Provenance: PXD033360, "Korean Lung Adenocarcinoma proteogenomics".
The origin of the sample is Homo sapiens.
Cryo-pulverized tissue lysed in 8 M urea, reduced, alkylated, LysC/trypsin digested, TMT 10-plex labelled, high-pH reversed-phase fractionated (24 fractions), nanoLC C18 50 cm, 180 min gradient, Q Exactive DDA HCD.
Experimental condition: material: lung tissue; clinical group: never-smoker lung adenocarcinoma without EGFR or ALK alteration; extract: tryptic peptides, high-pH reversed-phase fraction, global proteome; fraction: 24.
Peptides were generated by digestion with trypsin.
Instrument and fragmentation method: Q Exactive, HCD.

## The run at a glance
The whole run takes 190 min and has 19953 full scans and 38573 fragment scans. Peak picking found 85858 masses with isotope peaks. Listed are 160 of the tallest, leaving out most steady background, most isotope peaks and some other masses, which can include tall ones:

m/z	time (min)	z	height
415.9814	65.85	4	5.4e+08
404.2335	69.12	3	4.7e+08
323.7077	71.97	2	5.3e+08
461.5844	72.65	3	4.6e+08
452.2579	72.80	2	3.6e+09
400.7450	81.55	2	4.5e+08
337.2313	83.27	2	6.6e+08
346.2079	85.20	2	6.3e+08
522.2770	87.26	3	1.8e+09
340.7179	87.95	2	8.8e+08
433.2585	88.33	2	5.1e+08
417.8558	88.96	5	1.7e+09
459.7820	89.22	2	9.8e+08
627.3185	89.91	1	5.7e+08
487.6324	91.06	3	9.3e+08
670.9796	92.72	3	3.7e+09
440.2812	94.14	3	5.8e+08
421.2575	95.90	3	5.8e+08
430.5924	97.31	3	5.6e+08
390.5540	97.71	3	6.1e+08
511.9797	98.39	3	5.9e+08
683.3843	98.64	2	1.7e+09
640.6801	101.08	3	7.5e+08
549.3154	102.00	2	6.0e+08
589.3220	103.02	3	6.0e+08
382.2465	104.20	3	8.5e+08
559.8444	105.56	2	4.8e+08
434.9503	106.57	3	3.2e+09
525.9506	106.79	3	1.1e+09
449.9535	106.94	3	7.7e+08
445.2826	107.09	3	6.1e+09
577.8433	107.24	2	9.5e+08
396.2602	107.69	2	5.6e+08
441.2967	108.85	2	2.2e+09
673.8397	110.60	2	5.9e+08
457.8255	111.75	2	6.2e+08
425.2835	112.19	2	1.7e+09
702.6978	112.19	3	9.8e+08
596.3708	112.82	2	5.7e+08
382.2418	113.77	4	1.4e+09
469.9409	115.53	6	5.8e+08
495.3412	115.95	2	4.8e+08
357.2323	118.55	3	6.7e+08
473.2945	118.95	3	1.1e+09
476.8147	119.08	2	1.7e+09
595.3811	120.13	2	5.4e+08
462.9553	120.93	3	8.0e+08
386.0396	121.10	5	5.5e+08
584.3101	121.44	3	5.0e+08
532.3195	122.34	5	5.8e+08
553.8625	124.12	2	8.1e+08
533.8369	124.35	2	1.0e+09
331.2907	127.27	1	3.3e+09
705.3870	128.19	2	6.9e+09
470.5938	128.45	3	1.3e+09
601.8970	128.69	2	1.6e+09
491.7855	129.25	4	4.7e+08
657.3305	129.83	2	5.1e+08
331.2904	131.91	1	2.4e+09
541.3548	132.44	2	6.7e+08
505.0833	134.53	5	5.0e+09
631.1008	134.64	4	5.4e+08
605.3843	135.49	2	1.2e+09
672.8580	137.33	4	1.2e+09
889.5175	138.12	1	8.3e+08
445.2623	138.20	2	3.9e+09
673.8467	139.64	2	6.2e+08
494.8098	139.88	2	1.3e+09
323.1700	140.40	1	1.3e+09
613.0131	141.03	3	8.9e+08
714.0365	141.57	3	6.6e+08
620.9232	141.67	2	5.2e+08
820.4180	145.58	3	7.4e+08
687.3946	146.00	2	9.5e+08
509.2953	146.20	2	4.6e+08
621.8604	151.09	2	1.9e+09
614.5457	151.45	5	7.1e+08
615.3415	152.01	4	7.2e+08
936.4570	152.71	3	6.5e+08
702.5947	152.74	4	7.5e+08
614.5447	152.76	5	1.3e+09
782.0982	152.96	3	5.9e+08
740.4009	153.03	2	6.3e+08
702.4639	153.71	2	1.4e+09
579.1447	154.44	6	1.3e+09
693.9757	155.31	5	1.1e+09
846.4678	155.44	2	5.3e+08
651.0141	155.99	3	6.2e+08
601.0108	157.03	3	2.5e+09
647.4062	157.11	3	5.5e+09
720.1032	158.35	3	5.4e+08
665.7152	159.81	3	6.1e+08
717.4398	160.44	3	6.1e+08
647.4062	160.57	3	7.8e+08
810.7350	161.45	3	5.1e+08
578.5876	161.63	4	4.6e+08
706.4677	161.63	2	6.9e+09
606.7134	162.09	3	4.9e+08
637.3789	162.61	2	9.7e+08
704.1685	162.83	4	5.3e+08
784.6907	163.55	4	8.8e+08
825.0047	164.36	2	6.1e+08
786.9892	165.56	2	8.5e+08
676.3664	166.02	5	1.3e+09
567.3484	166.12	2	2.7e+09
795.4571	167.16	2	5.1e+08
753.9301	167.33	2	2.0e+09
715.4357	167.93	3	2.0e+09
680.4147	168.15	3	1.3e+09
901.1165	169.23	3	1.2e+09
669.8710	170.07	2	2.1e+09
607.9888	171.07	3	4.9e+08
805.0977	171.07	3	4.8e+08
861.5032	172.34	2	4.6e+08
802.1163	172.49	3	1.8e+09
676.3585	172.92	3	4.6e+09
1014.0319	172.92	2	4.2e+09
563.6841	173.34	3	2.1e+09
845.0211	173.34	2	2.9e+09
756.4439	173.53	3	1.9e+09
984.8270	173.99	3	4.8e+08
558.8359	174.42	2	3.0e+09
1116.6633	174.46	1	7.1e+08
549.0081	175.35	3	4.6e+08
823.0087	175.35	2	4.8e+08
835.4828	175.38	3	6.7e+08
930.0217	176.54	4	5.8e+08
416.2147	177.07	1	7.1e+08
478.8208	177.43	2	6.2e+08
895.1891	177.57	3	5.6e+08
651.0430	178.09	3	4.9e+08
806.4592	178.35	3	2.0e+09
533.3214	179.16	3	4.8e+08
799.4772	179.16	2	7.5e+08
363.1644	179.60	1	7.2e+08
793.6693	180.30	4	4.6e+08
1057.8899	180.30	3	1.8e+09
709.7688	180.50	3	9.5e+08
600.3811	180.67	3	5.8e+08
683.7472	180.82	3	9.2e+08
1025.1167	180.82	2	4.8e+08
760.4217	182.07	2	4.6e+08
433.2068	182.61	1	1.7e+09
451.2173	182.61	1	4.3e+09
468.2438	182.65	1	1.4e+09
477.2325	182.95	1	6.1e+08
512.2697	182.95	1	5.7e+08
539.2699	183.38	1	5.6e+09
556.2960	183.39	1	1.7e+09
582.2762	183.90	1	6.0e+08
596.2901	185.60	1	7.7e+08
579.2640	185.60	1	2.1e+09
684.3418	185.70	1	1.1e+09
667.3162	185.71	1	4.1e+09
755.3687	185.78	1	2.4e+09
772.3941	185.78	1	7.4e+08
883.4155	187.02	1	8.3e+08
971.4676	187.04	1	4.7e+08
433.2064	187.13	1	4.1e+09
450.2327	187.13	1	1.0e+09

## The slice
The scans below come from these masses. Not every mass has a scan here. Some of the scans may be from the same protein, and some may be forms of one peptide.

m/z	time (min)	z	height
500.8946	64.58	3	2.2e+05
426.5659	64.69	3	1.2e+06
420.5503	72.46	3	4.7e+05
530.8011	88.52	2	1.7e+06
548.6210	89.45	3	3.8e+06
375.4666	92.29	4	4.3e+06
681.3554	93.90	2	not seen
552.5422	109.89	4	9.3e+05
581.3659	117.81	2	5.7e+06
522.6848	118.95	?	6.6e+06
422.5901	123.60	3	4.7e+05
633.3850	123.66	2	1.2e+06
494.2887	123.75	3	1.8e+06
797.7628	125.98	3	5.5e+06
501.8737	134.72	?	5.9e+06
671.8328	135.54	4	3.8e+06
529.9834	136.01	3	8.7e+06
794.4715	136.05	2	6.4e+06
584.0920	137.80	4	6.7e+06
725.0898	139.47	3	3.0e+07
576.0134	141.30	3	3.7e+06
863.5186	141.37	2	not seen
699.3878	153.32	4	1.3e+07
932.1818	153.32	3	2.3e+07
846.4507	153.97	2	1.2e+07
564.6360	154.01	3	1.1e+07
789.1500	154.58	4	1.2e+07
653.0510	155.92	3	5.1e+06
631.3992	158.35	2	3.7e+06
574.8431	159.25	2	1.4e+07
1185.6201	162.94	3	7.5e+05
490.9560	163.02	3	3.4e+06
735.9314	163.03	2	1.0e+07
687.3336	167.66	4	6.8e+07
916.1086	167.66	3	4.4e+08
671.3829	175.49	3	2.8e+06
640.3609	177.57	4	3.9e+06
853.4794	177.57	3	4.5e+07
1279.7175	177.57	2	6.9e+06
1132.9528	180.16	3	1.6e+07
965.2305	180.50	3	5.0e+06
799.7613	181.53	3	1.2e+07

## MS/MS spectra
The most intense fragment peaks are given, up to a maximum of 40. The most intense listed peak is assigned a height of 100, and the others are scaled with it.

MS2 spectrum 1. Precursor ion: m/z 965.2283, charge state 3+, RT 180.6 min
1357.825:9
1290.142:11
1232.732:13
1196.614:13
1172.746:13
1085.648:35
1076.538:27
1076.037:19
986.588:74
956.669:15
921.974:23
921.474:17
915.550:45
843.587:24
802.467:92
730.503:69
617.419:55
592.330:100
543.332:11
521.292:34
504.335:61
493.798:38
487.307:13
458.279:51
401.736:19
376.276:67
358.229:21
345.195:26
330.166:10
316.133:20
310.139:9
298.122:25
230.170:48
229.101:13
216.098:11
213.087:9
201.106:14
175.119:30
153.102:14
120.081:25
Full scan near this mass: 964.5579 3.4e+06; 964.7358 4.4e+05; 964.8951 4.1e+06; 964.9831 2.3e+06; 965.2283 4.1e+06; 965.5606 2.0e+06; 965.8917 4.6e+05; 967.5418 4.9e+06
Proposed peptide: [TMT6plex]-QYAPLLAVFSSQGQSELILLQK[TMT6plex] picked at isotope +2
Probability correct: 0.99
Peak assignments:
* 376.276 = y1
* 504.335 = y2
* 617.419 = y3
* 730.503 = y4
* 843.587 = y5
* 956.669 = y6
* 1172.746 = y8
* 1357.825 = y10
* 358.229 = b1
* 521.292 = b2
* 592.330 = b3
* 802.467 = b5
* 915.550 = b6
* 986.588 = b7
* 1085.648 = b8
* 1232.732 = b9
* 487.307 = y2-NH3
* 216.098 = int SQ
* 330.166 = int SEL
* 120.081 = imm. F
* 230.170 = intact tag

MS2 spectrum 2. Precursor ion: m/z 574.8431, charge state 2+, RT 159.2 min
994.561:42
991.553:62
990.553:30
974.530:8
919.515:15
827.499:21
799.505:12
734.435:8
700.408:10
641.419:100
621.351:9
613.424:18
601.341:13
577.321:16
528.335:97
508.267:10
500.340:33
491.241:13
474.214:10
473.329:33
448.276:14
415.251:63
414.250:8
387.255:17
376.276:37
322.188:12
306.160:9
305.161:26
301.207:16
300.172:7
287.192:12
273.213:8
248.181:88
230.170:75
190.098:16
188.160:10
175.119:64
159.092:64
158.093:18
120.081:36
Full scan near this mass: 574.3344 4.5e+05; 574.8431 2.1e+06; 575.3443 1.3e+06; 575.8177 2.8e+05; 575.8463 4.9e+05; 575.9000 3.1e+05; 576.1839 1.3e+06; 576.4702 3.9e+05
Proposed peptide: [TMT6plex]-GQILWFR
Probability correct: 0.99
Peak assignments:
* 175.119 = y1
* 322.188 = y2
* 508.267 = y3
* 621.351 = y4
* 734.435 = y5
* 287.192 = b1
* 415.251 = b2
* 528.335 = b3
* 641.419 = b4
* 827.499 = b5
* 158.093 = y1-NH3
* 305.161 = y2-NH3
* 491.241 = y3-NH3
* 387.255 = a2
* 500.340 = a3
* 613.424 = a4
* 799.505 = a5
* 300.172 = int LW
* 120.081 = imm. F
* 159.092 = imm. W
* 230.170 = intact tag

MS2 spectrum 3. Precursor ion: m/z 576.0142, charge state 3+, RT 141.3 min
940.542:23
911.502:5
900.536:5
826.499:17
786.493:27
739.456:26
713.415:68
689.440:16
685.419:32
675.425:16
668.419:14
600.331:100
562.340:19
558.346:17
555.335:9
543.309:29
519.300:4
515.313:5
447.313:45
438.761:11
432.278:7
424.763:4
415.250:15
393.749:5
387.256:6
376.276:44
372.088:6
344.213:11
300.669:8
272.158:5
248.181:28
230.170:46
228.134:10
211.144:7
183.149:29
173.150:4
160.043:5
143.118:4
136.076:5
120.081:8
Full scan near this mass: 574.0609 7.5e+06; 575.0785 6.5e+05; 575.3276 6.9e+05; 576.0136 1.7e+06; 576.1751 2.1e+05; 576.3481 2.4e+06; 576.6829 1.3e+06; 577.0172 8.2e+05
Proposed peptide: [TMT6plex]-NAQGIINPIEAK[TMT6plex]
Probability correct: 0.99
Peak assignments:
* 376.276 = y1
* 447.313 = y2
* 689.440 = y4
* 786.493 = y5
* 393.749 = y5++
* 900.536 = y6
* 344.213 = b1
* 415.250 = b2
* 543.309 = b3
* 600.331 = b4
* 713.415 = b5
* 826.499 = b6
* 940.542 = b7
* 558.346 = y3-H2O
* 387.256 = a2
* 515.313 = a3
* 685.419 = a5
* 183.149 = int PI-CO
* 211.144 = int PI
* 228.134 = int IN
* 230.170 = intact tag

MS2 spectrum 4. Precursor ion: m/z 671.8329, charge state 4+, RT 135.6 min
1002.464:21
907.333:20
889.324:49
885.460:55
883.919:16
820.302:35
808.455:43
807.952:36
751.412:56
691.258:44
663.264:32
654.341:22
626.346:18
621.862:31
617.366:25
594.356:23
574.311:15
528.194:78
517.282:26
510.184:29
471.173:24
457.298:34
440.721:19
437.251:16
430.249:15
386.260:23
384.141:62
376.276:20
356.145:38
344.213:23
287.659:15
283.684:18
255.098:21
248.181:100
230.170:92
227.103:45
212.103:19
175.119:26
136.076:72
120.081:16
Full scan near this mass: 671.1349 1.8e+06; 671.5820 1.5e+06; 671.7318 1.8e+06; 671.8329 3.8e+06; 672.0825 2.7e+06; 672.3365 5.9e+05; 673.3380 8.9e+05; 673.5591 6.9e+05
Proposed peptide: [Acetyl]-M[Oxidation]EESGYESVLC[Carbamidomethyl]VK[TMT6plex]PDVHVYR
Probability correct: 0.90
Peak assignments:
* 175.119 = y1
* 437.251 = y3
* 574.311 = y4
* 287.659 = y4++
* 885.460 = y7
* 621.862 = y8++
* 751.412 = y10++
* 807.952 = y11++
* 255.098 = b2-CH4SO
* 384.141 = b3-CH4SO
* 471.173 = b4-CH4SO
* 528.194 = b5-CH4SO
* 691.258 = b6-CH4SO
* 820.302 = b7-CH4SO
* 907.333 = b8-CH4SO
* 617.366 = int C[Carbamidomethyl]VK[TMT6plex]
* 136.076 = imm. Y
* 230.170 = intact tag
* 808.455 = y11++ iso1

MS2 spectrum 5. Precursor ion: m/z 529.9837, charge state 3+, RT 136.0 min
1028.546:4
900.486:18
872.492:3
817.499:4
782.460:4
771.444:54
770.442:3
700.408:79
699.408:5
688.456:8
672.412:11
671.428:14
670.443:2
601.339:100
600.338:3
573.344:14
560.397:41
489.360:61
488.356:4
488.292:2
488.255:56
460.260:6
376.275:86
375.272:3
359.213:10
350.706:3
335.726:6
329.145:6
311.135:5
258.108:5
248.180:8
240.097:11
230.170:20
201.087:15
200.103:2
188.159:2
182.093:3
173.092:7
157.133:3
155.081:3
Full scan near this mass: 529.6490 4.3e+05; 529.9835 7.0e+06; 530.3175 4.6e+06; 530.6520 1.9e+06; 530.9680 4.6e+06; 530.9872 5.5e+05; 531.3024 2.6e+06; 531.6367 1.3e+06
Proposed peptide: [TMT6plex]-EELVAEQALK[TMT6plex]
Probability correct: 0.55
Alternatives: [TMT6plex]-EELVAEQAIK[TMT6plex] (confidence 0.40)
These differ only by I and L, which have the same mass.
Peak assignments (best match):
* 376.275 = y1
* 489.360 = y2
* 560.397 = y3
* 688.456 = y4
* 817.499 = y5
* 359.213 = b1
* 488.255 = b2
* 601.339 = b3
* 700.408 = b4
* 771.444 = b5
* 900.486 = b6
* 1028.546 = b7
* 670.443 = y4-H2O
* 671.428 = y4-NH3
* 460.260 = a2
* 573.344 = a3
* 672.412 = a4
* 872.492 = a6
* 173.092 = int AE-CO
* 200.103 = int QA
* 201.087 = int AE
* 240.097 = int EQ-H2O
* 258.108 = int EQ
* 311.135 = int AEQ-H2O
* 329.145 = int AEQ
* 230.170 = intact tag

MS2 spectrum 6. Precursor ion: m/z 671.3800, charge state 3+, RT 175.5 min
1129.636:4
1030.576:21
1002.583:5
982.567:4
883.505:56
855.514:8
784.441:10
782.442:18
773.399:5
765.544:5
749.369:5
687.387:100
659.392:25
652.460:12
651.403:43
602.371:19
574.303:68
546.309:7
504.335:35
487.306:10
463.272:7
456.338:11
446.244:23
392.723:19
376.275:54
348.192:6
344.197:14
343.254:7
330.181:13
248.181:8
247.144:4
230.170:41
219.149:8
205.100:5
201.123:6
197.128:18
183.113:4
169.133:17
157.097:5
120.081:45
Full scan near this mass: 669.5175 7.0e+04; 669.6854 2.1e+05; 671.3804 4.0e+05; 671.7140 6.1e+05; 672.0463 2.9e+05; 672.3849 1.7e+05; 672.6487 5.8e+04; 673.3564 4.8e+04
Proposed peptide: [TMT6plex]-TDQIPVFVTMFQK[TMT6plex]
Probability correct: 0.99
Peak assignments:
* 376.275 = y1
* 504.335 = y2
* 651.403 = y3
* 782.442 = y4
* 982.567 = y6
* 446.244 = b2
* 574.303 = b3
* 687.387 = b4
* 784.441 = b5
* 883.505 = b6
* 1030.576 = b7
* 1129.636 = b8
* 487.306 = y2-NH3
* 546.309 = a3
* 659.392 = a4
* 855.514 = a6
* 1002.583 = a7
* 169.133 = int PV-CO
* 183.113 = int VT-H2O
* 197.128 = int PV
* 201.123 = int VT
* 219.149 = int VF-CO
* 247.144 = int VF
* 330.181 = int FVT-H2O
* 344.197 = int PVF
* 348.192 = int FVT
* 120.081 = imm. F
* 230.170 = intact tag

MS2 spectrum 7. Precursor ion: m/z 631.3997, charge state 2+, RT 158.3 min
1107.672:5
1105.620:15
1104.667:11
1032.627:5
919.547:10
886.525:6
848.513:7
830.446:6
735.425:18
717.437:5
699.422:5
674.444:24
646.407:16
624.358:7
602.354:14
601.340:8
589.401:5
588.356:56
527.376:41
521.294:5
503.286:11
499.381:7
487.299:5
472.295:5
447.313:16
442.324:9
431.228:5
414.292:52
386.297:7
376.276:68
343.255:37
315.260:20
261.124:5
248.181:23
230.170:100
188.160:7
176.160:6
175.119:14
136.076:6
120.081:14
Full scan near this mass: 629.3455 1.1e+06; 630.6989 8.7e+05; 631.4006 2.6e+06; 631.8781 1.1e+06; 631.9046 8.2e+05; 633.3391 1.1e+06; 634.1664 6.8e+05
Proposed peptide: [TMT6plex]-LALFPDK[TMT6plex]
Probability correct: 0.99
Peak assignments:
* 376.276 = y1
* 588.356 = y3
* 735.425 = y4
* 848.513 = y5
* 919.547 = y6
* 343.255 = b1
* 414.292 = b2
* 527.376 = b3
* 674.444 = b4
* 886.525 = b6
* 315.260 = a1
* 386.297 = a2
* 499.381 = a3
* 120.081 = imm. F
* 230.170 = intact tag

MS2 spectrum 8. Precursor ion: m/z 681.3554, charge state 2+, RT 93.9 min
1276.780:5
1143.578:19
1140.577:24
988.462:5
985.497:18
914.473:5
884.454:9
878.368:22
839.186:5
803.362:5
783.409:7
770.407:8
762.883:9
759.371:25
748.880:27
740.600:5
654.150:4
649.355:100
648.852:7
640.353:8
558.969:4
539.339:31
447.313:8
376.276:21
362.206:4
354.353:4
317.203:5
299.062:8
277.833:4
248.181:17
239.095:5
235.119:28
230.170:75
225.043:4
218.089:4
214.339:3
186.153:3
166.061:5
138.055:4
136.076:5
Proposed peptide: [TMT6plex]-M[Oxidation]TTEDYK[TMT6plex]
Probability correct: 0.90
Peak assignments:
* 376.276 = y1
* 539.339 = y2
* 783.409 = y4
* 884.454 = y5
* 985.497 = y6
* 759.371 = b5-CH4SO
* 649.355 = prec-CH4SO++
* 136.076 = imm. Y
* 230.170 = intact tag

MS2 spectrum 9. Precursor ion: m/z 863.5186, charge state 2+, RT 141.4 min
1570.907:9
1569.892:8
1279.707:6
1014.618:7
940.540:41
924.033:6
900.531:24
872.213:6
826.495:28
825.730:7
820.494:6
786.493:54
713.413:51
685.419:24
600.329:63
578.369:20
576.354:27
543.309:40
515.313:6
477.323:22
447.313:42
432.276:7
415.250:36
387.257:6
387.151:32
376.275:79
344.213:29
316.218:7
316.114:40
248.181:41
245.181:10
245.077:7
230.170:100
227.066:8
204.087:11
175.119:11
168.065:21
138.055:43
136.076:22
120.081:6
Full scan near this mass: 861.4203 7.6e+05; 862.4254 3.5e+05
The same neutral mass as scan 3, at another charge and at about the same time. Recurring here: that scan's b4, b5, b6, b7, y1, y2, y5 and y6.
Proposed peptide: [TMT6plex]-NAQGIINPIEAK[TMT6plex]
Probability correct: 0.99
Peak assignments:
* 376.275 = y1
* 447.313 = y2
* 576.354 = y3
* 786.493 = y5
* 900.531 = y6
* 344.213 = b1
* 415.250 = b2
* 543.309 = b3
* 600.329 = b4
* 713.413 = b5
* 826.495 = b6
* 940.540 = b7
* 1279.707 = b10
* 316.218 = a1
* 387.257 = a2
* 515.313 = a3
* 685.419 = a5
* 230.170 = intact tag

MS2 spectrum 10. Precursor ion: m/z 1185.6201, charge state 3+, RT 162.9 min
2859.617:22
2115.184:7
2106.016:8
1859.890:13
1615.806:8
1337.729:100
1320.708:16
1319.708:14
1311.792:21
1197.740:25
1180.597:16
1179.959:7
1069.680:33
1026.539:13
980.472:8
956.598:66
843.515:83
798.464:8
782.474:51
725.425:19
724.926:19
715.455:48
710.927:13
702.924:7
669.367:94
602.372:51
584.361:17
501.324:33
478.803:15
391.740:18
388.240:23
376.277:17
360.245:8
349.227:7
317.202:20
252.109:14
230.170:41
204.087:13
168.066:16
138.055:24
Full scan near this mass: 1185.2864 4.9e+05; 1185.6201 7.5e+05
Proposed peptide: [TMT6plex]-SALTIQLIQNHFVDEYDPTIEDSYRK[TMT6plex] picked at isotope +1
Probability correct: 0.99
Peak assignments:
* 376.277 = y1
* 782.474 = y4
* 391.740 = y4++
* 1026.539 = y6
* 1337.729 = y9
* 669.367 = y9++
* 1615.806 = y11
* 1859.890 = y13
* 2106.016 = y15
* 317.202 = b1
* 388.240 = b2
* 501.324 = b3
* 602.372 = b4
* 715.455 = b5
* 843.515 = b6
* 956.598 = b7
* 1069.680 = b8
* 1197.740 = b9
* 1311.792 = b10
* 724.926 = b11++
* 798.464 = b12++
* 1319.708 = y9-H2O
* 1320.708 = y9-NH3
* 584.361 = b4-H2O
* 360.245 = a2
* 252.109 = int NH
* 230.170 = intact tag
* 725.425 = b11++ iso1

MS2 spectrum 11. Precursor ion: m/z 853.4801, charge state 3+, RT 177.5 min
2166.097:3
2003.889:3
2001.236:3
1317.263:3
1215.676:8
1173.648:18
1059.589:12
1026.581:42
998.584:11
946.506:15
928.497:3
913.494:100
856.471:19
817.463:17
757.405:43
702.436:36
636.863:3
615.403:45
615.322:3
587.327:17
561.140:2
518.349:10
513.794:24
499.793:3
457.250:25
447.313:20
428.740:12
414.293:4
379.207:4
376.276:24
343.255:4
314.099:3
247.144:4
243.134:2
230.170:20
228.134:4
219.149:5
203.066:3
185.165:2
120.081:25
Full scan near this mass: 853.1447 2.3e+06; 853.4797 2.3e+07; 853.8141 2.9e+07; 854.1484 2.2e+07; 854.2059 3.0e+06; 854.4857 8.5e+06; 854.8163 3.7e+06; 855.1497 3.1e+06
Proposed peptide: [TMT6plex]-LAGGNDVGIFVAGVLEDSPAAK[TMT6plex]
Probability correct: 0.99
Peak assignments:
* 376.276 = y1
* 447.313 = y2
* 518.349 = y3
* 615.403 = y4
* 702.436 = y5
* 817.463 = y6
* 946.506 = y7
* 1059.589 = y8
* 1215.676 = y10
* 343.255 = b1
* 414.293 = b2
* 757.405 = b6
* 856.471 = b7
* 913.494 = b8
* 1026.581 = b9
* 1173.648 = b10
* 928.497 = y7-H2O
* 998.584 = a9
* 203.066 = int DS
* 219.149 = int FV-CO
* 228.134 = int VAG
* 243.134 = int LE
* 247.144 = int FV
* 120.081 = imm. F
* 230.170 = intact tag

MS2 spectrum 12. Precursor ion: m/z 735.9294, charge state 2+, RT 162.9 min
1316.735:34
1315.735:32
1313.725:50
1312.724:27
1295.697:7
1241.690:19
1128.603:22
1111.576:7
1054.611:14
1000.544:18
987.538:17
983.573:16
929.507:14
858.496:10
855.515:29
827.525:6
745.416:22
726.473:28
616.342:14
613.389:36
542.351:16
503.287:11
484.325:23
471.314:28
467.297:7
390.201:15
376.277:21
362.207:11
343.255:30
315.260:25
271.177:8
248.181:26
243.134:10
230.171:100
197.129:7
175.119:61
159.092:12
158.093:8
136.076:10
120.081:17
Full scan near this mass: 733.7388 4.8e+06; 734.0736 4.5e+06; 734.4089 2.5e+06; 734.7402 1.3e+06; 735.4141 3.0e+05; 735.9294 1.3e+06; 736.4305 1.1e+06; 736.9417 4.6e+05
Proposed peptide: [TMT6plex]-LQAALEQALER
Probability correct: 0.99
Peak assignments:
* 175.119 = y1
* 616.342 = y5
* 929.507 = y8
* 1000.544 = y9
* 1128.603 = y10
* 343.255 = b1
* 471.314 = b2
* 542.351 = b3
* 613.389 = b4
* 726.473 = b5
* 855.515 = b6
* 983.573 = b7
* 1054.611 = b8
* 158.093 = y1-NH3
* 1111.576 = y10-NH3
* 315.260 = a1
* 827.525 = a6
* 243.134 = int LE
* 230.171 = intact tag

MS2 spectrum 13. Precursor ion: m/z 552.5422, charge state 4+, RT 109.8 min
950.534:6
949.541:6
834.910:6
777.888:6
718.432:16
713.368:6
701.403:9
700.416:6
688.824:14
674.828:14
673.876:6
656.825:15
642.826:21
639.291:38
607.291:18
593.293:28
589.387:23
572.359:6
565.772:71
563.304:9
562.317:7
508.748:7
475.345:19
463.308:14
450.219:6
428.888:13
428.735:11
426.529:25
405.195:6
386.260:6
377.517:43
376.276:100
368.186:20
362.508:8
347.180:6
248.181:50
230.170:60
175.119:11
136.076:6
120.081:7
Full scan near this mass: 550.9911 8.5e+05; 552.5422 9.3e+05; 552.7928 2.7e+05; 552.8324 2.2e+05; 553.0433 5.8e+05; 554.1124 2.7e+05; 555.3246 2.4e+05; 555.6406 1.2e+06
Proposed peptide: [TMT6plex]-AFDRHC[Carbamidomethyl]NM[Oxidation]VLENVK[TMT6plex]
Probability correct: 0.99
Peak assignments:
* 376.276 = y1
* 475.345 = y2
* 589.387 = y3
* 718.432 = y4
* 563.304 = b3
* 428.735 = b5++
* 508.748 = b6++
* 565.772 = b7++
* 377.517 = b7+++
* 639.291 = b8++
* 426.529 = b8+++
* 688.824 = b9++
* 572.359 = y3-NH3
* 700.416 = y4-H2O
* 120.081 = imm. F
* 230.170 = intact tag

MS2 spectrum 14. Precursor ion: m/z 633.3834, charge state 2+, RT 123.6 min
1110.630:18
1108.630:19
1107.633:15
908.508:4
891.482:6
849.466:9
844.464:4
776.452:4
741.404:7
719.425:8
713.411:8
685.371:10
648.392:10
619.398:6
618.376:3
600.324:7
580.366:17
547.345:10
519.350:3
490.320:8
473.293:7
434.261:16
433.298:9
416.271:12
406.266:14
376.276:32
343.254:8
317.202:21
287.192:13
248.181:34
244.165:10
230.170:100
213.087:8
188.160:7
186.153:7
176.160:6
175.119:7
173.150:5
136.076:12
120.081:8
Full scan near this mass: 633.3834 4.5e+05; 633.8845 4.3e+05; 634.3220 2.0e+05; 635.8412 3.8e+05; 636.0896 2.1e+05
Proposed peptide: [TMT6plex]-GFLTQNK[TMT6plex]
Probability correct: 0.99
Peak assignments:
* 376.276 = y1
* 490.320 = y2
* 618.376 = y3
* 719.425 = y4
* 287.192 = b1
* 434.261 = b2
* 547.345 = b3
* 648.392 = b4
* 776.452 = b5
* 473.293 = y2-NH3
* 406.266 = a2
* 519.350 = a3
* 120.081 = imm. F
* 230.170 = intact tag

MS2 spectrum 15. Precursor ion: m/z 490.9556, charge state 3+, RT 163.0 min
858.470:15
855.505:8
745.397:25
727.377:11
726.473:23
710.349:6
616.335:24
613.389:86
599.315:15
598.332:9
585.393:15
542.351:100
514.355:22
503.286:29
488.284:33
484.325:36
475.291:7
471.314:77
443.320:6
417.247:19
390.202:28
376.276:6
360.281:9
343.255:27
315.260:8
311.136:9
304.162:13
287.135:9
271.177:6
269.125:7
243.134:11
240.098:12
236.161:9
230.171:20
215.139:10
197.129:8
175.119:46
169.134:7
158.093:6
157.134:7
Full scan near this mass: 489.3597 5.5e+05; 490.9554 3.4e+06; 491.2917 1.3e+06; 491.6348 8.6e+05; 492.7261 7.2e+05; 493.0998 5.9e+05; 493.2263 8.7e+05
Same neutral mass as scan 12, at another charge and at about the same time. The peaks in common include that scan's b1, b2, b3, b4, b5 and y1.
Proposed peptide: [TMT6plex]-LQAALEQALER
Probability correct: 0.99
Peak assignments:
* 175.119 = y1
* 304.162 = y2
* 417.247 = y3
* 488.284 = y4
* 858.470 = y7
* 343.255 = b1
* 471.314 = b2
* 542.351 = b3
* 613.389 = b4
* 726.473 = b5
* 158.093 = y1-NH3
* 287.135 = y2-NH3
* 598.332 = y5-H2O
* 599.315 = y5-NH3
* 727.377 = y6-H2O
* 315.260 = a1
* 443.320 = a2
* 514.355 = a3
* 585.393 = a4
* 215.139 = int LE-CO
* 243.134 = int LE
* 230.171 = intact tag

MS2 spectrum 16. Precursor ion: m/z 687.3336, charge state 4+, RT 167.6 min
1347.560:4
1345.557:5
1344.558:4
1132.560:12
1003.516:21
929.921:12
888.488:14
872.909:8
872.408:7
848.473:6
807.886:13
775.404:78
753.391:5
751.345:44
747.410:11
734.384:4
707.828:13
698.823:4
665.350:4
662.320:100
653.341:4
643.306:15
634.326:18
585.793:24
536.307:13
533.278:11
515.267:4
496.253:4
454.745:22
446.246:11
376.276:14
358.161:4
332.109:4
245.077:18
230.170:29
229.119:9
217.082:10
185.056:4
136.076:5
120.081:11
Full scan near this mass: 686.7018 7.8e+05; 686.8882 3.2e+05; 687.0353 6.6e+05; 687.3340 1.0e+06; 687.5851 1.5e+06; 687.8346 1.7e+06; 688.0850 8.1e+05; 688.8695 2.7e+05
Proposed peptide: [TMT6plex]-SESELIDELSEDFDRSEC[Carbamidomethyl]K[TMT6plex]
Probability correct: 0.99
Peak assignments:
* 376.276 = y1
* 536.307 = y2
* 665.350 = y3
* 454.745 = y5++
* 585.793 = y7++
* 643.306 = y8++
* 707.828 = y9++
* 751.345 = y10++
* 807.886 = y11++
* 872.408 = y12++
* 929.921 = y13++
* 446.246 = b2
* 533.278 = b3
* 662.320 = b4
* 775.404 = b5
* 888.488 = b6
* 1003.516 = b7
* 1132.560 = b8
* 698.823 = y9-H2O++
* 515.267 = b3-H2O
* 634.326 = a4
* 747.410 = a5
* 217.082 = int ES
* 229.119 = int ID
* 245.077 = int DE
* 332.109 = int SED
* 358.161 = int IDE
* 120.081 = imm. F
* 230.170 = intact tag
* 872.909 = y12++ iso1

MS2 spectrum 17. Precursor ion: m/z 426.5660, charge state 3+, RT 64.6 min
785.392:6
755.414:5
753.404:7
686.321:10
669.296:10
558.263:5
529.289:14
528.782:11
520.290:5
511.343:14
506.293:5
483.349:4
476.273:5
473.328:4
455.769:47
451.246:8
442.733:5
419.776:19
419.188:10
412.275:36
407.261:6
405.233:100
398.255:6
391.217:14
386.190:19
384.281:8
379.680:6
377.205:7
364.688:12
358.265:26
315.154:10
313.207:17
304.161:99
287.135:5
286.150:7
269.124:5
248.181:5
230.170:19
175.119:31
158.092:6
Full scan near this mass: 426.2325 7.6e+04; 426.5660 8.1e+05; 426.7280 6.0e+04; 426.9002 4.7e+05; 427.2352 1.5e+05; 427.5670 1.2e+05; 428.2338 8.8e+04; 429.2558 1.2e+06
Proposed peptide: [TMT6plex]-M[Oxidation]VVQRDER
Probability correct: 0.99
Peak assignments:
* 175.119 = y1
* 304.161 = y2
* 419.188 = y3
* 451.246 = y7++
* 377.205 = b1
* 476.273 = b2
* 158.092 = y1-NH3
* 286.150 = y2-H2O
* 287.135 = y2-NH3
* 558.263 = y4-NH3
* 686.321 = y5-NH3
* 785.392 = y6-NH3
* 442.733 = y7-NH3++
* 412.275 = b2-CH4SO
* 511.343 = b3-CH4SO
* 405.233 = prec-CH4SO+++
* 230.170 = intact tag

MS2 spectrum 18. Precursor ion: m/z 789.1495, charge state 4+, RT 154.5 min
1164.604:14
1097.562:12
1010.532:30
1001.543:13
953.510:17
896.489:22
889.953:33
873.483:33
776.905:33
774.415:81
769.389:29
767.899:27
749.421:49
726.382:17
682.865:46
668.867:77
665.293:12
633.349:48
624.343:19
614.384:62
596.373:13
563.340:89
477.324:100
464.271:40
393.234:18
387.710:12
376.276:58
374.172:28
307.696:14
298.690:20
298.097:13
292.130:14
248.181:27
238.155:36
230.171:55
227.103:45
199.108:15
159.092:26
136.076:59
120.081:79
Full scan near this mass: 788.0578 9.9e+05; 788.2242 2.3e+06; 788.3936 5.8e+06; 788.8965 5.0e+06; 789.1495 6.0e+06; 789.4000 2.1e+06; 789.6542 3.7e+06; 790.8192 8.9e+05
Proposed peptide: [TMT6plex]-YAVWFGGSM[Oxidation]LASTPEFYQVC[Carbamidomethyl]HTK[TMT6plex]
Probability correct: 0.90
Peak assignments:
* 376.276 = y1
* 477.324 = y2
* 614.384 = y3
* 307.696 = y3++
* 774.415 = y4
* 387.710 = y4++
* 873.483 = y5
* 1001.543 = y6
* 1164.604 = y7
* 769.389 = y10++
* 393.234 = b1
* 464.271 = b2
* 563.340 = b3
* 749.421 = b4
* 896.489 = b5
* 953.510 = b6
* 1010.532 = b7
* 1097.562 = b8
* 596.373 = y3-H2O
* 298.690 = y3-H2O++
* 199.108 = int TP
* 227.103 = int PE
* 292.130 = int YQ
* 298.097 = int C[Carbamidomethyl]H
* 374.172 = int PEF
* 665.293 = int PEFYQ
* 120.081 = imm. F
* 136.076 = imm. Y
* 159.092 = imm. W
* 230.171 = intact tag

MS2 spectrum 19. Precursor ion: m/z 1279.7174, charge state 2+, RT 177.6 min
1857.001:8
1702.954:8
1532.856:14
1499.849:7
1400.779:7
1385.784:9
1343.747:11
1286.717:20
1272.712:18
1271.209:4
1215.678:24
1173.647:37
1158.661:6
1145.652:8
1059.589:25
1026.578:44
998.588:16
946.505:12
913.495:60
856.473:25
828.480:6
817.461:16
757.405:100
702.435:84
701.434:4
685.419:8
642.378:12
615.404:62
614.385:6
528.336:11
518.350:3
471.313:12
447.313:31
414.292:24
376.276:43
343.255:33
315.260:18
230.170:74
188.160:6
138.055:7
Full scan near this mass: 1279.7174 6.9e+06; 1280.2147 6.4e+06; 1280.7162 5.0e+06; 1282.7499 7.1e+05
Same neutral mass as scan 11, at another charge and at about the same time. Recurring here: scan 11's y2, y3, y4, y5, y6, y7, y8 and y10.
Proposed peptide: [TMT6plex]-LAGGNDVGIFVAGVLEDSPAAK[TMT6plex]
Probability correct: 0.99
Peak assignments:
* 376.276 = y1
* 447.313 = y2
* 518.350 = y3
* 615.404 = y4
* 702.435 = y5
* 817.461 = y6
* 946.505 = y7
* 1059.589 = y8
* 1158.661 = y9
* 1215.678 = y10
* 1286.717 = y11
* 1385.784 = y12
* 1532.856 = y13
* 1702.954 = y15
* 343.255 = b1
* 414.292 = b2
* 471.313 = b3
* 528.336 = b4
* 642.378 = b5
* 757.405 = b6
* 856.473 = b7
* 913.495 = b8
* 1026.578 = b9
* 1173.647 = b10
* 1272.712 = b11
* 1343.747 = b12
* 1400.779 = b13
* 1499.849 = b14
* 1857.001 = b17
* 315.260 = a1
* 614.385 = a5
* 828.480 = a7
* 998.588 = a9
* 1145.652 = a10
* 1271.209 = prec-NH3++
* 230.170 = intact tag

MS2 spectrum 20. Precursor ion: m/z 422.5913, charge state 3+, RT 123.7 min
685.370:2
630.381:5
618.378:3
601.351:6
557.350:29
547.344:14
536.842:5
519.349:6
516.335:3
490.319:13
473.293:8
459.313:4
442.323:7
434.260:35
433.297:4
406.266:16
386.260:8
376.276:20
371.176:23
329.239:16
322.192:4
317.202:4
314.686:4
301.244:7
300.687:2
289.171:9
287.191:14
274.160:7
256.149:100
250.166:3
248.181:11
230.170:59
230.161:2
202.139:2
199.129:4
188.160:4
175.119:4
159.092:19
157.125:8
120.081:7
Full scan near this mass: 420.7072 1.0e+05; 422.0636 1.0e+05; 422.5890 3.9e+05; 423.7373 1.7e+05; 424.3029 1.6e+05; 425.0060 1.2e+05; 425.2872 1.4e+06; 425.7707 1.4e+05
The same neutral mass as scan 14, at another charge and at about the same time. Recurring here: that scan's b1, b2, b3, y1, y2 and y3.
Proposed peptide: [TMT6plex]-GFLTQNK[TMT6plex]
Probability correct: 0.99
Peak assignments:
* 376.276 = y1
* 490.319 = y2
* 618.378 = y3
* 287.191 = b1
* 434.260 = b2
* 547.344 = b3
* 473.293 = y2-NH3
* 601.351 = y3-NH3
* 630.381 = b4-H2O
* 406.266 = a2
* 519.349 = a3
* 120.081 = imm. F
* 230.170 = intact tag

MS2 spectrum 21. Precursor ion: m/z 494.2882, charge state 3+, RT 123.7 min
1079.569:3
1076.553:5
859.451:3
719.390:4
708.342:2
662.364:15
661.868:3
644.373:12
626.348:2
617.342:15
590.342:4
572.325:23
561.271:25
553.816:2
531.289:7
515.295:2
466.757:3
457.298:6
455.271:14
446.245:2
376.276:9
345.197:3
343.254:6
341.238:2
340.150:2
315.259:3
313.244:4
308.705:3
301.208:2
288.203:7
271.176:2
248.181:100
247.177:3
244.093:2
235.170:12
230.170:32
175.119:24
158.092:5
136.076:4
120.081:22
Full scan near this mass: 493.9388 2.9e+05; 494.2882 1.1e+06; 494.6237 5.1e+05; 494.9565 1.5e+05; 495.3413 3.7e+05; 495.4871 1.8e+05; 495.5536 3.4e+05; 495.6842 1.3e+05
Proposed peptide: [TMT6plex]-INN[Deamidated]FSADIK[TMT6plex]
Probability correct: 0.70
Alternatives: [TMT6plex]-LPHELC[Carbamidomethyl]TLIR (confidence 0.10)
Another sequence also explains some of the peaks.
Peak assignments (best match):
* 376.276 = y1
* 343.254 = b1
* 457.298 = b2
* 572.325 = b3
* 719.390 = b4
* 859.451 = b6-H2O
* 315.259 = a1
* 120.081 = imm. F
* 230.170 = intact tag

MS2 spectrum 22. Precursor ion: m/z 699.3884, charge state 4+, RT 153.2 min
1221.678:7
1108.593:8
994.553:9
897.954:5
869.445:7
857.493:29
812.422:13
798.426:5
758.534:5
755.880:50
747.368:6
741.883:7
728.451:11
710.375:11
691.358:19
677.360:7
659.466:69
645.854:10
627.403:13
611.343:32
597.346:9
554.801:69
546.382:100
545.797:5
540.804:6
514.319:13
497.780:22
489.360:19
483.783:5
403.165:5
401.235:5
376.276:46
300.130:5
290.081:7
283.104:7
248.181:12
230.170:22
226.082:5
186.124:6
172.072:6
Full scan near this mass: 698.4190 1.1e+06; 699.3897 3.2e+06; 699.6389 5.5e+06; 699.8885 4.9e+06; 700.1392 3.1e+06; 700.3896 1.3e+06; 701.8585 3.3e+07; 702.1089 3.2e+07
Proposed peptide: [TMT6plex]-NGLLTEHNIC[Carbamidomethyl]EINGQNVIGLK[TMT6plex]
Probability correct: 0.99
Peak assignments:
* 376.276 = y1
* 489.360 = y2
* 546.382 = y3
* 659.466 = y4
* 758.534 = y5
* 401.235 = b2
* 514.319 = b3
* 627.403 = b4
* 728.451 = b5
* 857.493 = b6
* 994.553 = b7
* 497.780 = b7++
* 1108.593 = b8
* 554.801 = b8++
* 1221.678 = b9
* 611.343 = b9++
* 691.358 = b10++
* 755.880 = b11++
* 812.422 = b12++
* 869.445 = b13++
* 897.954 = b14++
* 545.797 = b8-H2O++
* 747.368 = b11-NH3++
* 172.072 = int NG
* 290.081 = int C[Carbamidomethyl]E
* 300.130 = int NGQ
* 403.165 = int IC[Carbamidomethyl]E
* 230.170 = intact tag

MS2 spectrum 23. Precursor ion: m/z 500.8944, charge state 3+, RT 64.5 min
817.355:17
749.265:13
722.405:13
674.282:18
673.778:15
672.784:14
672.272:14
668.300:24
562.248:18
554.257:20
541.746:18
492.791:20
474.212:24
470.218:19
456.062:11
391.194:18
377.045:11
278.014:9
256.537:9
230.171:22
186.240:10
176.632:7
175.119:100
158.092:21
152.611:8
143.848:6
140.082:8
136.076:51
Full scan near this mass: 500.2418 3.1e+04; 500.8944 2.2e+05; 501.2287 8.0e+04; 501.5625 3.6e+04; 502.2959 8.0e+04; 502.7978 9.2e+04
Proposed peptide: [TMT6plex]-GC[Carbamidomethyl]DRDNYSER
Probability correct: 0.85
Peak assignments:
* 175.119 = y1
* 391.194 = y3
* 554.257 = y4
* 668.300 = y5
* 470.218 = y7++
* 562.248 = b3
* 474.212 = b6++
* 158.092 = y1-NH3
* 136.076 = imm. Y
* 230.171 = intact tag

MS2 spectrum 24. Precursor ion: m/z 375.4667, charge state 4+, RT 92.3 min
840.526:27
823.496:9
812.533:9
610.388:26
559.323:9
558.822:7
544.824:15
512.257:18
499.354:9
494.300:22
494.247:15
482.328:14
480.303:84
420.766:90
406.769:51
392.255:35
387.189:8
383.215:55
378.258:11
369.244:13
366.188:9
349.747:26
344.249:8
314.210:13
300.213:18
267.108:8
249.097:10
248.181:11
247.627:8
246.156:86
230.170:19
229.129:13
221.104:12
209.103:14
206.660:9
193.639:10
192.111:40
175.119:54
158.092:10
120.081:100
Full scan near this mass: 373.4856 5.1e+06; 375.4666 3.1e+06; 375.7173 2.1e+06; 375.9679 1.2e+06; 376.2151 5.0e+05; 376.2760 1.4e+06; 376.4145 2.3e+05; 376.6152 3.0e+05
Proposed peptide: [TMT6plex]-RLQVGGFEHAR
Probability correct: 0.99
Peak assignments:
* 175.119 = y1
* 246.156 = y2
* 383.215 = y3
* 192.111 = y3++
* 512.257 = y4
* 387.189 = y7++
* 193.639 = b1++
* 499.354 = b2
* 314.210 = b3++
* 392.255 = b5++
* 840.526 = b6
* 420.766 = b6++
* 494.300 = b7++
* 558.822 = b8++
* 158.092 = y1-NH3
* 229.129 = y2-NH3
* 366.188 = y3-NH3
* 494.247 = y4-H2O
* 247.627 = y4-H2O++
* 482.328 = b2-NH3
* 610.388 = b3-NH3
* 823.496 = b6-NH3
* 812.533 = a6
* 209.103 = int HA
* 249.097 = int EH-H2O
* 267.108 = int EH
* 120.081 = imm. F
* 230.170 = intact tag
* 559.323 = b8++ iso1

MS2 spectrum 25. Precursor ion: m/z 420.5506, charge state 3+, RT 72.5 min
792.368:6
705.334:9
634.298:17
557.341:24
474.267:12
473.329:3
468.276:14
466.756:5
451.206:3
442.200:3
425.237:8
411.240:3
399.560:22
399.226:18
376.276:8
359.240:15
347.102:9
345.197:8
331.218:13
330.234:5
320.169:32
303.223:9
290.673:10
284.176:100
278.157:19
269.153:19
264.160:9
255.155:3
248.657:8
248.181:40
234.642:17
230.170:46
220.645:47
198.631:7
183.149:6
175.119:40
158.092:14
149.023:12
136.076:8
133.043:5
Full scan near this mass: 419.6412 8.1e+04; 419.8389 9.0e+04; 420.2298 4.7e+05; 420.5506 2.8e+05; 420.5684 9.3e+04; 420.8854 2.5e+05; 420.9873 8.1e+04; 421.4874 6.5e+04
Proposed peptide: [TMT6plex]-THSAC[Carbamidomethyl]DALR
Probability correct: 0.99
Peak assignments:
* 175.119 = y1
* 359.240 = y3
* 474.267 = y4
* 634.298 = y5
* 705.334 = y6
* 792.368 = y7
* 331.218 = b1
* 468.276 = b2
* 234.642 = b2++
* 278.157 = b3++
* 451.206 = b6++
* 158.092 = y1-NH3
* 269.153 = b3-H2O++
* 442.200 = b6-H2O++
* 303.223 = a1
* 347.102 = int AC[Carbamidomethyl]D
* 133.043 = imm. C(cam)
* 230.170 = intact tag

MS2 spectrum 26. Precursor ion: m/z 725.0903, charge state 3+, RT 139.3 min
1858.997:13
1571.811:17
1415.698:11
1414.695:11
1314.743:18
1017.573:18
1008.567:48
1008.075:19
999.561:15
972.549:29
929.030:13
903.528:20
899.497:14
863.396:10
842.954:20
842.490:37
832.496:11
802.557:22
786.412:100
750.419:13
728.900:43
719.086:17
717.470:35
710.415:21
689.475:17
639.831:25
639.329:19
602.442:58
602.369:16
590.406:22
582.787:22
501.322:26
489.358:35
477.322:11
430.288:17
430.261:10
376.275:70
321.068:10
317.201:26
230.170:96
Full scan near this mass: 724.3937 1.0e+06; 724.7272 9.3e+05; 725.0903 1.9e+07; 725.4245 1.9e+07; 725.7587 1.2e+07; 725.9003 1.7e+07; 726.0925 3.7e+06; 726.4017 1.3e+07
Proposed peptide: [TMT6plex]-SLATTRPTVNADDLLK[TMT6plex]
Probability correct: 0.99
Peak assignments:
* 376.275 = y1
* 489.358 = y2
* 602.442 = y3
* 717.470 = y4
* 832.496 = y5
* 903.528 = y6
* 1017.573 = y7
* 1314.743 = y10
* 929.030 = y15++
* 317.201 = b1
* 430.288 = b2
* 501.322 = b3
* 602.369 = b4
* 430.261 = b6++
* 728.900 = b12++
* 1571.811 = b13
* 786.412 = b13++
* 842.954 = b14++
* 899.497 = b15++
* 999.561 = y7-H2O
* 842.490 = b6-NH3
* 719.086 = prec-H2O+++
* 230.170 = intact tag

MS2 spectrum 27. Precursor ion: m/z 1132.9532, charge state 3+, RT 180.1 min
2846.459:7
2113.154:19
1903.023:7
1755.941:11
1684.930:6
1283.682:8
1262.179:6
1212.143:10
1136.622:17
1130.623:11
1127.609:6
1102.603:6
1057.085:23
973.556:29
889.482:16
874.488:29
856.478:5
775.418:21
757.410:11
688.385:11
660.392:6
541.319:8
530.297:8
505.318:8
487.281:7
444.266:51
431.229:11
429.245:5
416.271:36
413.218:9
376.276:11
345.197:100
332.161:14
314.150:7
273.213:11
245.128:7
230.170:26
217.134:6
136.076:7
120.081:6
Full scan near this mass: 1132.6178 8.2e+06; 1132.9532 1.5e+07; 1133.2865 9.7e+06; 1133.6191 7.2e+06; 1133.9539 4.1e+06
Proposed peptide: [TMT6plex]-DVPFSVVYFPLFANLNQLGRPASEEK[TMT6plex] picked at isotope +1
Probability correct: 0.99
Peak assignments:
* 376.276 = y1
* 505.318 = y2
* 889.482 = y6
* 1102.603 = y8
* 1684.930 = y13
* 1755.941 = y14
* 1903.023 = y15
* 2113.154 = y17
* 1057.085 = y17++
* 1130.623 = y18++
* 1212.143 = y19++
* 345.197 = b1
* 444.266 = b2
* 541.319 = b3
* 688.385 = b4
* 775.418 = b5
* 874.488 = b6
* 973.556 = b7
* 1136.622 = b8
* 1283.682 = b9
* 757.410 = b5-H2O
* 856.478 = b6-H2O
* 416.271 = a2
* 660.392 = a4
* 217.134 = int PF-CO
* 245.128 = int PF
* 314.150 = int PFS-H2O
* 332.161 = int PFS
* 431.229 = int VPFS
* 530.297 = int PFSVV
* 120.081 = imm. F
* 136.076 = imm. Y
* 230.170 = intact tag

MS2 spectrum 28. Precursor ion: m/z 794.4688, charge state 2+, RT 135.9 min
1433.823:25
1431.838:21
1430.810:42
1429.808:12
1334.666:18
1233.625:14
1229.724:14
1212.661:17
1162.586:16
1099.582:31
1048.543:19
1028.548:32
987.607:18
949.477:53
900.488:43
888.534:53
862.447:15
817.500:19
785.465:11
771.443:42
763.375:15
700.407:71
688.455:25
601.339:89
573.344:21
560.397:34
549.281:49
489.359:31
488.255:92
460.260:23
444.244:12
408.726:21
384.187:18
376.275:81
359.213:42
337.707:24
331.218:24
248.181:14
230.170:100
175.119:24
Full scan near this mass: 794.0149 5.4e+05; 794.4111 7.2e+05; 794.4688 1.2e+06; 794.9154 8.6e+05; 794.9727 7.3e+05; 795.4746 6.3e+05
Proposed peptide: [TMT6plex]-EELVAEQALK[TMT6plex]
Probability correct: 0.55
Alternatives: [TMT6plex]-EELVAEQAIK[TMT6plex] (confidence 0.40)
These differ only by I and L, which have the same mass.
Peak assignments (best match):
* 376.275 = y1
* 489.359 = y2
* 560.397 = y3
* 688.455 = y4
* 817.500 = y5
* 888.534 = y6
* 987.607 = y7
* 1229.724 = y9
* 359.213 = b1
* 488.255 = b2
* 601.339 = b3
* 700.407 = b4
* 771.443 = b5
* 900.488 = b6
* 1028.548 = b7
* 1099.582 = b8
* 1212.661 = b9
* 331.218 = a1
* 460.260 = a2
* 573.344 = a3
* 785.465 = prec-H2O++
* 230.170 = intact tag

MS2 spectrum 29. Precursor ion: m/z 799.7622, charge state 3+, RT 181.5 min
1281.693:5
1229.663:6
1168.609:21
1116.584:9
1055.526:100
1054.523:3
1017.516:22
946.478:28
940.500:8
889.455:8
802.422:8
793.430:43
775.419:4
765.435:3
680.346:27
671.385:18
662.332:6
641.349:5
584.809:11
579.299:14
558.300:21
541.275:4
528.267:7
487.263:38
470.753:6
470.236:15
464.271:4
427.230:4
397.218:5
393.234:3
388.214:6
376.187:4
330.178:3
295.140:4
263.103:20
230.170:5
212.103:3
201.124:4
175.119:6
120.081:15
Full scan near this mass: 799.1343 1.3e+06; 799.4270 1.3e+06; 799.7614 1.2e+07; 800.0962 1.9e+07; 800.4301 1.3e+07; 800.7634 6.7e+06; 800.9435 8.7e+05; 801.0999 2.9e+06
Proposed peptide: [TMT6plex]-YADTLFDILVAGSMLAPGGTR
Probability correct: 0.99
Peak assignments:
* 175.119 = y1
* 487.263 = y5
* 558.300 = y6
* 671.385 = y7
* 802.422 = y8
* 889.455 = y9
* 946.478 = y10
* 1017.516 = y11
* 1116.584 = y12
* 1229.663 = y13
* 393.234 = b1
* 464.271 = b2
* 579.299 = b3
* 680.346 = b4
* 793.430 = b5
* 940.500 = b6
* 1055.526 = b7
* 1168.609 = b8
* 1281.693 = b9
* 470.236 = y5-NH3
* 541.275 = y6-NH3
* 662.332 = b4-H2O
* 775.419 = b5-H2O
* 765.435 = a5
* 212.103 = int PGG
* 263.103 = int FD
* 376.187 = int LFD
* 120.081 = imm. F
* 230.170 = intact tag

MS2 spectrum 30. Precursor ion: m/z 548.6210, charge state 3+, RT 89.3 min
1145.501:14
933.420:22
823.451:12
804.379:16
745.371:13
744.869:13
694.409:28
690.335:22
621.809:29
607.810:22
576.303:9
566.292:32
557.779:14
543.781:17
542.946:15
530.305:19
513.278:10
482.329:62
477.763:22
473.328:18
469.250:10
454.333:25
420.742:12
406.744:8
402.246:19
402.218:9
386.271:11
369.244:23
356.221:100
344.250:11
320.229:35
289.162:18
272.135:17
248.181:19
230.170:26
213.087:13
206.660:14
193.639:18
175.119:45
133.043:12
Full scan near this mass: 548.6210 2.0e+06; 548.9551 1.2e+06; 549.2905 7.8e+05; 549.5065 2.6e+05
Proposed peptide: [TMT6plex]-RIPDENC[Carbamidomethyl]QINR
Probability correct: 0.99
Peak assignments:
* 175.119 = y1
* 289.162 = y2
* 402.246 = y3
* 530.305 = y4
* 690.335 = y5
* 804.379 = y6
* 933.420 = y7
* 1145.501 = y9
* 386.271 = b1
* 193.639 = b1++
* 356.221 = b4++
* 420.742 = b5++
* 477.763 = b6++
* 557.779 = b7++
* 621.809 = b8++
* 272.135 = y2-NH3
* 513.278 = y4-NH3
* 482.329 = b2-NH3
* 694.409 = b4-NH3
* 823.451 = b5-NH3
* 469.250 = b6-NH3++
* 542.946 = prec-NH3+++
* 213.087 = int PD
* 133.043 = imm. C(cam)
* 230.170 = intact tag

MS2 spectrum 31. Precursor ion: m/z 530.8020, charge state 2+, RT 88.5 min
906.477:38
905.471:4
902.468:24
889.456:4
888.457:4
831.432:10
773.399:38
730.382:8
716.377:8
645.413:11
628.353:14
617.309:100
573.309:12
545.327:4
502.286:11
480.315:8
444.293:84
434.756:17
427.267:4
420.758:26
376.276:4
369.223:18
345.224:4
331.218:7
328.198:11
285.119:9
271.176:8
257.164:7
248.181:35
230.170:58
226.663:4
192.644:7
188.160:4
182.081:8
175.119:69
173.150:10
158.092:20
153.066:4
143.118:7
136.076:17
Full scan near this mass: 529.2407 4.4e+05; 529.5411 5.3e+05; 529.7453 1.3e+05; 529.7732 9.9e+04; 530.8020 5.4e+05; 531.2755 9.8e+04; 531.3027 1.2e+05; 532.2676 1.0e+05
Proposed peptide: [TMT6plex]-TGNDVGIR
Probability correct: 0.99
Peak assignments:
* 175.119 = y1
* 345.224 = y3
* 444.293 = y4
* 730.382 = y7
* 331.218 = b1
* 502.286 = b3
* 617.309 = b4
* 716.377 = b5
* 773.399 = b6
* 158.092 = y1-NH3
* 271.176 = y2-NH3
* 328.198 = y3-NH3
* 427.267 = y4-NH3
* 230.170 = intact tag

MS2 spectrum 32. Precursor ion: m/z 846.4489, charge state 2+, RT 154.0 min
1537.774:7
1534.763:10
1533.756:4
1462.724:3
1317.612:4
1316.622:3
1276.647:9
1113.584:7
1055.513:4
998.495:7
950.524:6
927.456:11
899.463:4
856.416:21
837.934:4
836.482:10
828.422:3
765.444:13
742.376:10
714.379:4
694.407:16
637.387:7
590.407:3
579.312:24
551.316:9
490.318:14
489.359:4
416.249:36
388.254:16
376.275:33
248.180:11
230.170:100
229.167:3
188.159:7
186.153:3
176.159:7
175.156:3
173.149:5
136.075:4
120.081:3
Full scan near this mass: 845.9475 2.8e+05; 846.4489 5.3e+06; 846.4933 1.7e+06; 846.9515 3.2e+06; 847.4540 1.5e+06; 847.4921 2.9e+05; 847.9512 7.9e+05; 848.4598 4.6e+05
Proposed peptide: [TMT6plex]-WYYNAAGFNK[TMT6plex]
Probability correct: 0.99
Peak assignments:
* 376.275 = y1
* 490.318 = y2
* 637.387 = y3
* 694.407 = y4
* 765.444 = y5
* 836.482 = y6
* 950.524 = y7
* 1113.584 = y8
* 1276.647 = y9
* 416.249 = b1
* 579.312 = b2
* 742.376 = b3
* 856.416 = b4
* 927.456 = b5
* 998.495 = b6
* 1055.513 = b7
* 1316.622 = b9
* 388.254 = a1
* 551.316 = a2
* 714.379 = a3
* 828.422 = a4
* 899.463 = a5
* 837.934 = prec-NH3++
* 120.081 = imm. F
* 136.075 = imm. Y
* 230.170 = intact tag

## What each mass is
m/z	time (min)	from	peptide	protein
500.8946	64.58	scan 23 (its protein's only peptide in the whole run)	[TMT6plex]-GC[Carbamidomethyl]DRDNYSER	CLSTN3 (rests on one peptide)
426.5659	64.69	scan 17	[TMT6plex]-M[Oxidation]VVQRDER	TJP1
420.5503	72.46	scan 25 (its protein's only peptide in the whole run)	[TMT6plex]-THSAC[Carbamidomethyl]DALR	RSAD1 (rests on one peptide)
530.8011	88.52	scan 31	[TMT6plex]-TGNDVGIR	SDCBP
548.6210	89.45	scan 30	[TMT6plex]-RIPDENC[Carbamidomethyl]QINR	GPNMB
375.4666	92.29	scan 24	[TMT6plex]-RLQVGGFEHAR	SLC25A19
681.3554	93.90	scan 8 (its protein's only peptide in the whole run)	[TMT6plex]-M[Oxidation]TTEDYK[TMT6plex]	ZNF185 (rests on one peptide)
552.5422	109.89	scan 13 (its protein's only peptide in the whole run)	[TMT6plex]-AFDRHC[Carbamidomethyl]NM[Oxidation]VLENVK[TMT6plex]	SNRPD2 (rests on one peptide)
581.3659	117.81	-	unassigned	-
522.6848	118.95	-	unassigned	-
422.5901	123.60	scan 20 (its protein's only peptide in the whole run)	[TMT6plex]-GFLTQNK[TMT6plex]	FHL5 (rests on one peptide)
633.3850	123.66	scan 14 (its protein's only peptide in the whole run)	[TMT6plex]-GFLTQNK[TMT6plex]	FHL5 (rests on one peptide)
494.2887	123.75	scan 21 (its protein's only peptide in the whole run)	[TMT6plex]-INN[Deamidated]FSADIK[TMT6plex] (uncertain)	PLS3, if the peptide is right (rests on one peptide)
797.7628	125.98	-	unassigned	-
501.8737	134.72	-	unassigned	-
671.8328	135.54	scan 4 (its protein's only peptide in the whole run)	[Acetyl]-M[Oxidation]EESGYESVLC[Carbamidomethyl]VK[TMT6plex]PDVHVYR	NECAP2 (rests on one peptide)
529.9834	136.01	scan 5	[TMT6plex]-EELVAEQALK[TMT6plex] (I or L uncertain)	BZW2 (or a close relative)
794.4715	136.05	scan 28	[TMT6plex]-EELVAEQALK[TMT6plex] (I or L uncertain)	BZW2 (or a close relative)
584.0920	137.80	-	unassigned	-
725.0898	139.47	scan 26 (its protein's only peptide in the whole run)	[TMT6plex]-SLATTRPTVNADDLLK[TMT6plex]	VPS4A (rests on one peptide)
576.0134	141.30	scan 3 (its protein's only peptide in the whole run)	[TMT6plex]-NAQGIINPIEAK[TMT6plex]	TFIP11 (rests on one peptide)
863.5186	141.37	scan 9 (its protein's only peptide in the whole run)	[TMT6plex]-NAQGIINPIEAK[TMT6plex]	TFIP11 (rests on one peptide)
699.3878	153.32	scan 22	[TMT6plex]-NGLLTEHNIC[Carbamidomethyl]EINGQNVIGLK[TMT6plex]	SDCBP
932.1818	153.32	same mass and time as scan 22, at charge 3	[TMT6plex]-NGLLTEHNIC[Carbamidomethyl]EINGQNVIGLK[TMT6plex]	SDCBP
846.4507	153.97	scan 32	[TMT6plex]-WYYNAAGFNK[TMT6plex]	UQCRB
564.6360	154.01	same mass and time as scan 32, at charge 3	[TMT6plex]-WYYNAAGFNK[TMT6plex]	UQCRB
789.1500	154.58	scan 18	[TMT6plex]-YAVWFGGSM[Oxidation]LASTPEFYQVC[Carbamidomethyl]HTK[TMT6plex]	ACTR3
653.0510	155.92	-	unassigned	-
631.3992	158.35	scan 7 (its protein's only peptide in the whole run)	[TMT6plex]-LALFPDK[TMT6plex]	NBL1 (rests on one peptide)
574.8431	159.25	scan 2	[TMT6plex]-GQILWFR	ATP2B3 (or a close relative)
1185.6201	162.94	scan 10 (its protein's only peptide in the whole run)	[TMT6plex]-SALTIQLIQNHFVDEYDPTIEDSYRK[TMT6plex] picked at isotope +1	KRAS (or a close relative) (rests on one peptide)
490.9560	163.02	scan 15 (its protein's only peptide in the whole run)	[TMT6plex]-LQAALEQALER	DENND2B (rests on one peptide)
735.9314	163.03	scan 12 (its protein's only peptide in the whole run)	[TMT6plex]-LQAALEQALER	DENND2B (rests on one peptide)
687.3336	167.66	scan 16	[TMT6plex]-SESELIDELSEDFDRSEC[Carbamidomethyl]K[TMT6plex]	CAST (or a close relative)
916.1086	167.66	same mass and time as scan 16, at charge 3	[TMT6plex]-SESELIDELSEDFDRSEC[Carbamidomethyl]K[TMT6plex]	CAST (or a close relative)
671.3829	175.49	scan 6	[TMT6plex]-TDQIPVFVTMFQK[TMT6plex]	GPNMB
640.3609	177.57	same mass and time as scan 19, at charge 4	[TMT6plex]-LAGGNDVGIFVAGVLEDSPAAK[TMT6plex]	TJP1
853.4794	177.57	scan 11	[TMT6plex]-LAGGNDVGIFVAGVLEDSPAAK[TMT6plex]	TJP1
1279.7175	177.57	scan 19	[TMT6plex]-LAGGNDVGIFVAGVLEDSPAAK[TMT6plex]	TJP1
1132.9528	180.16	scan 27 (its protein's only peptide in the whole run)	[TMT6plex]-DVPFSVVYFPLFANLNQLGRPASEEK[TMT6plex] picked at isotope +1	SLC25A22 (rests on one peptide)
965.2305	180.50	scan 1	[TMT6plex]-QYAPLLAVFSSQGQSELILLQK[TMT6plex] picked at isotope +2	BZW2
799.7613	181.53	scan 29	[TMT6plex]-YADTLFDILVAGSMLAPGGTR	BZW2

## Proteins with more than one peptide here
- Scans 1, 5, 28 and 29: 3 peptides of eIF5-mimic protein 1 (BZW2, Q9Y6E2). These scans cover residues 64-84, 311-320 and 324-345 of its 419 residues. 1 of the peptides could also come from a close relative.
- Scans 6 and 30: 2 peptides of Transmembrane glycoprotein NMB (GPNMB, Q14956). These scans cover residues 233-245 and 363-373 of its 572 residues.
- Scans 11, 17 and 19: 2 peptides of Tight junction protein 1 (TJP1, Q07157). These scans cover residues 258-265 and 437-458 of its 1748 residues.
- Scans 22 and 31: 2 peptides of Syntenin-1 (SDCBP, O00560). These scans cover residues 97-104 and 230-250 of its 298 residues.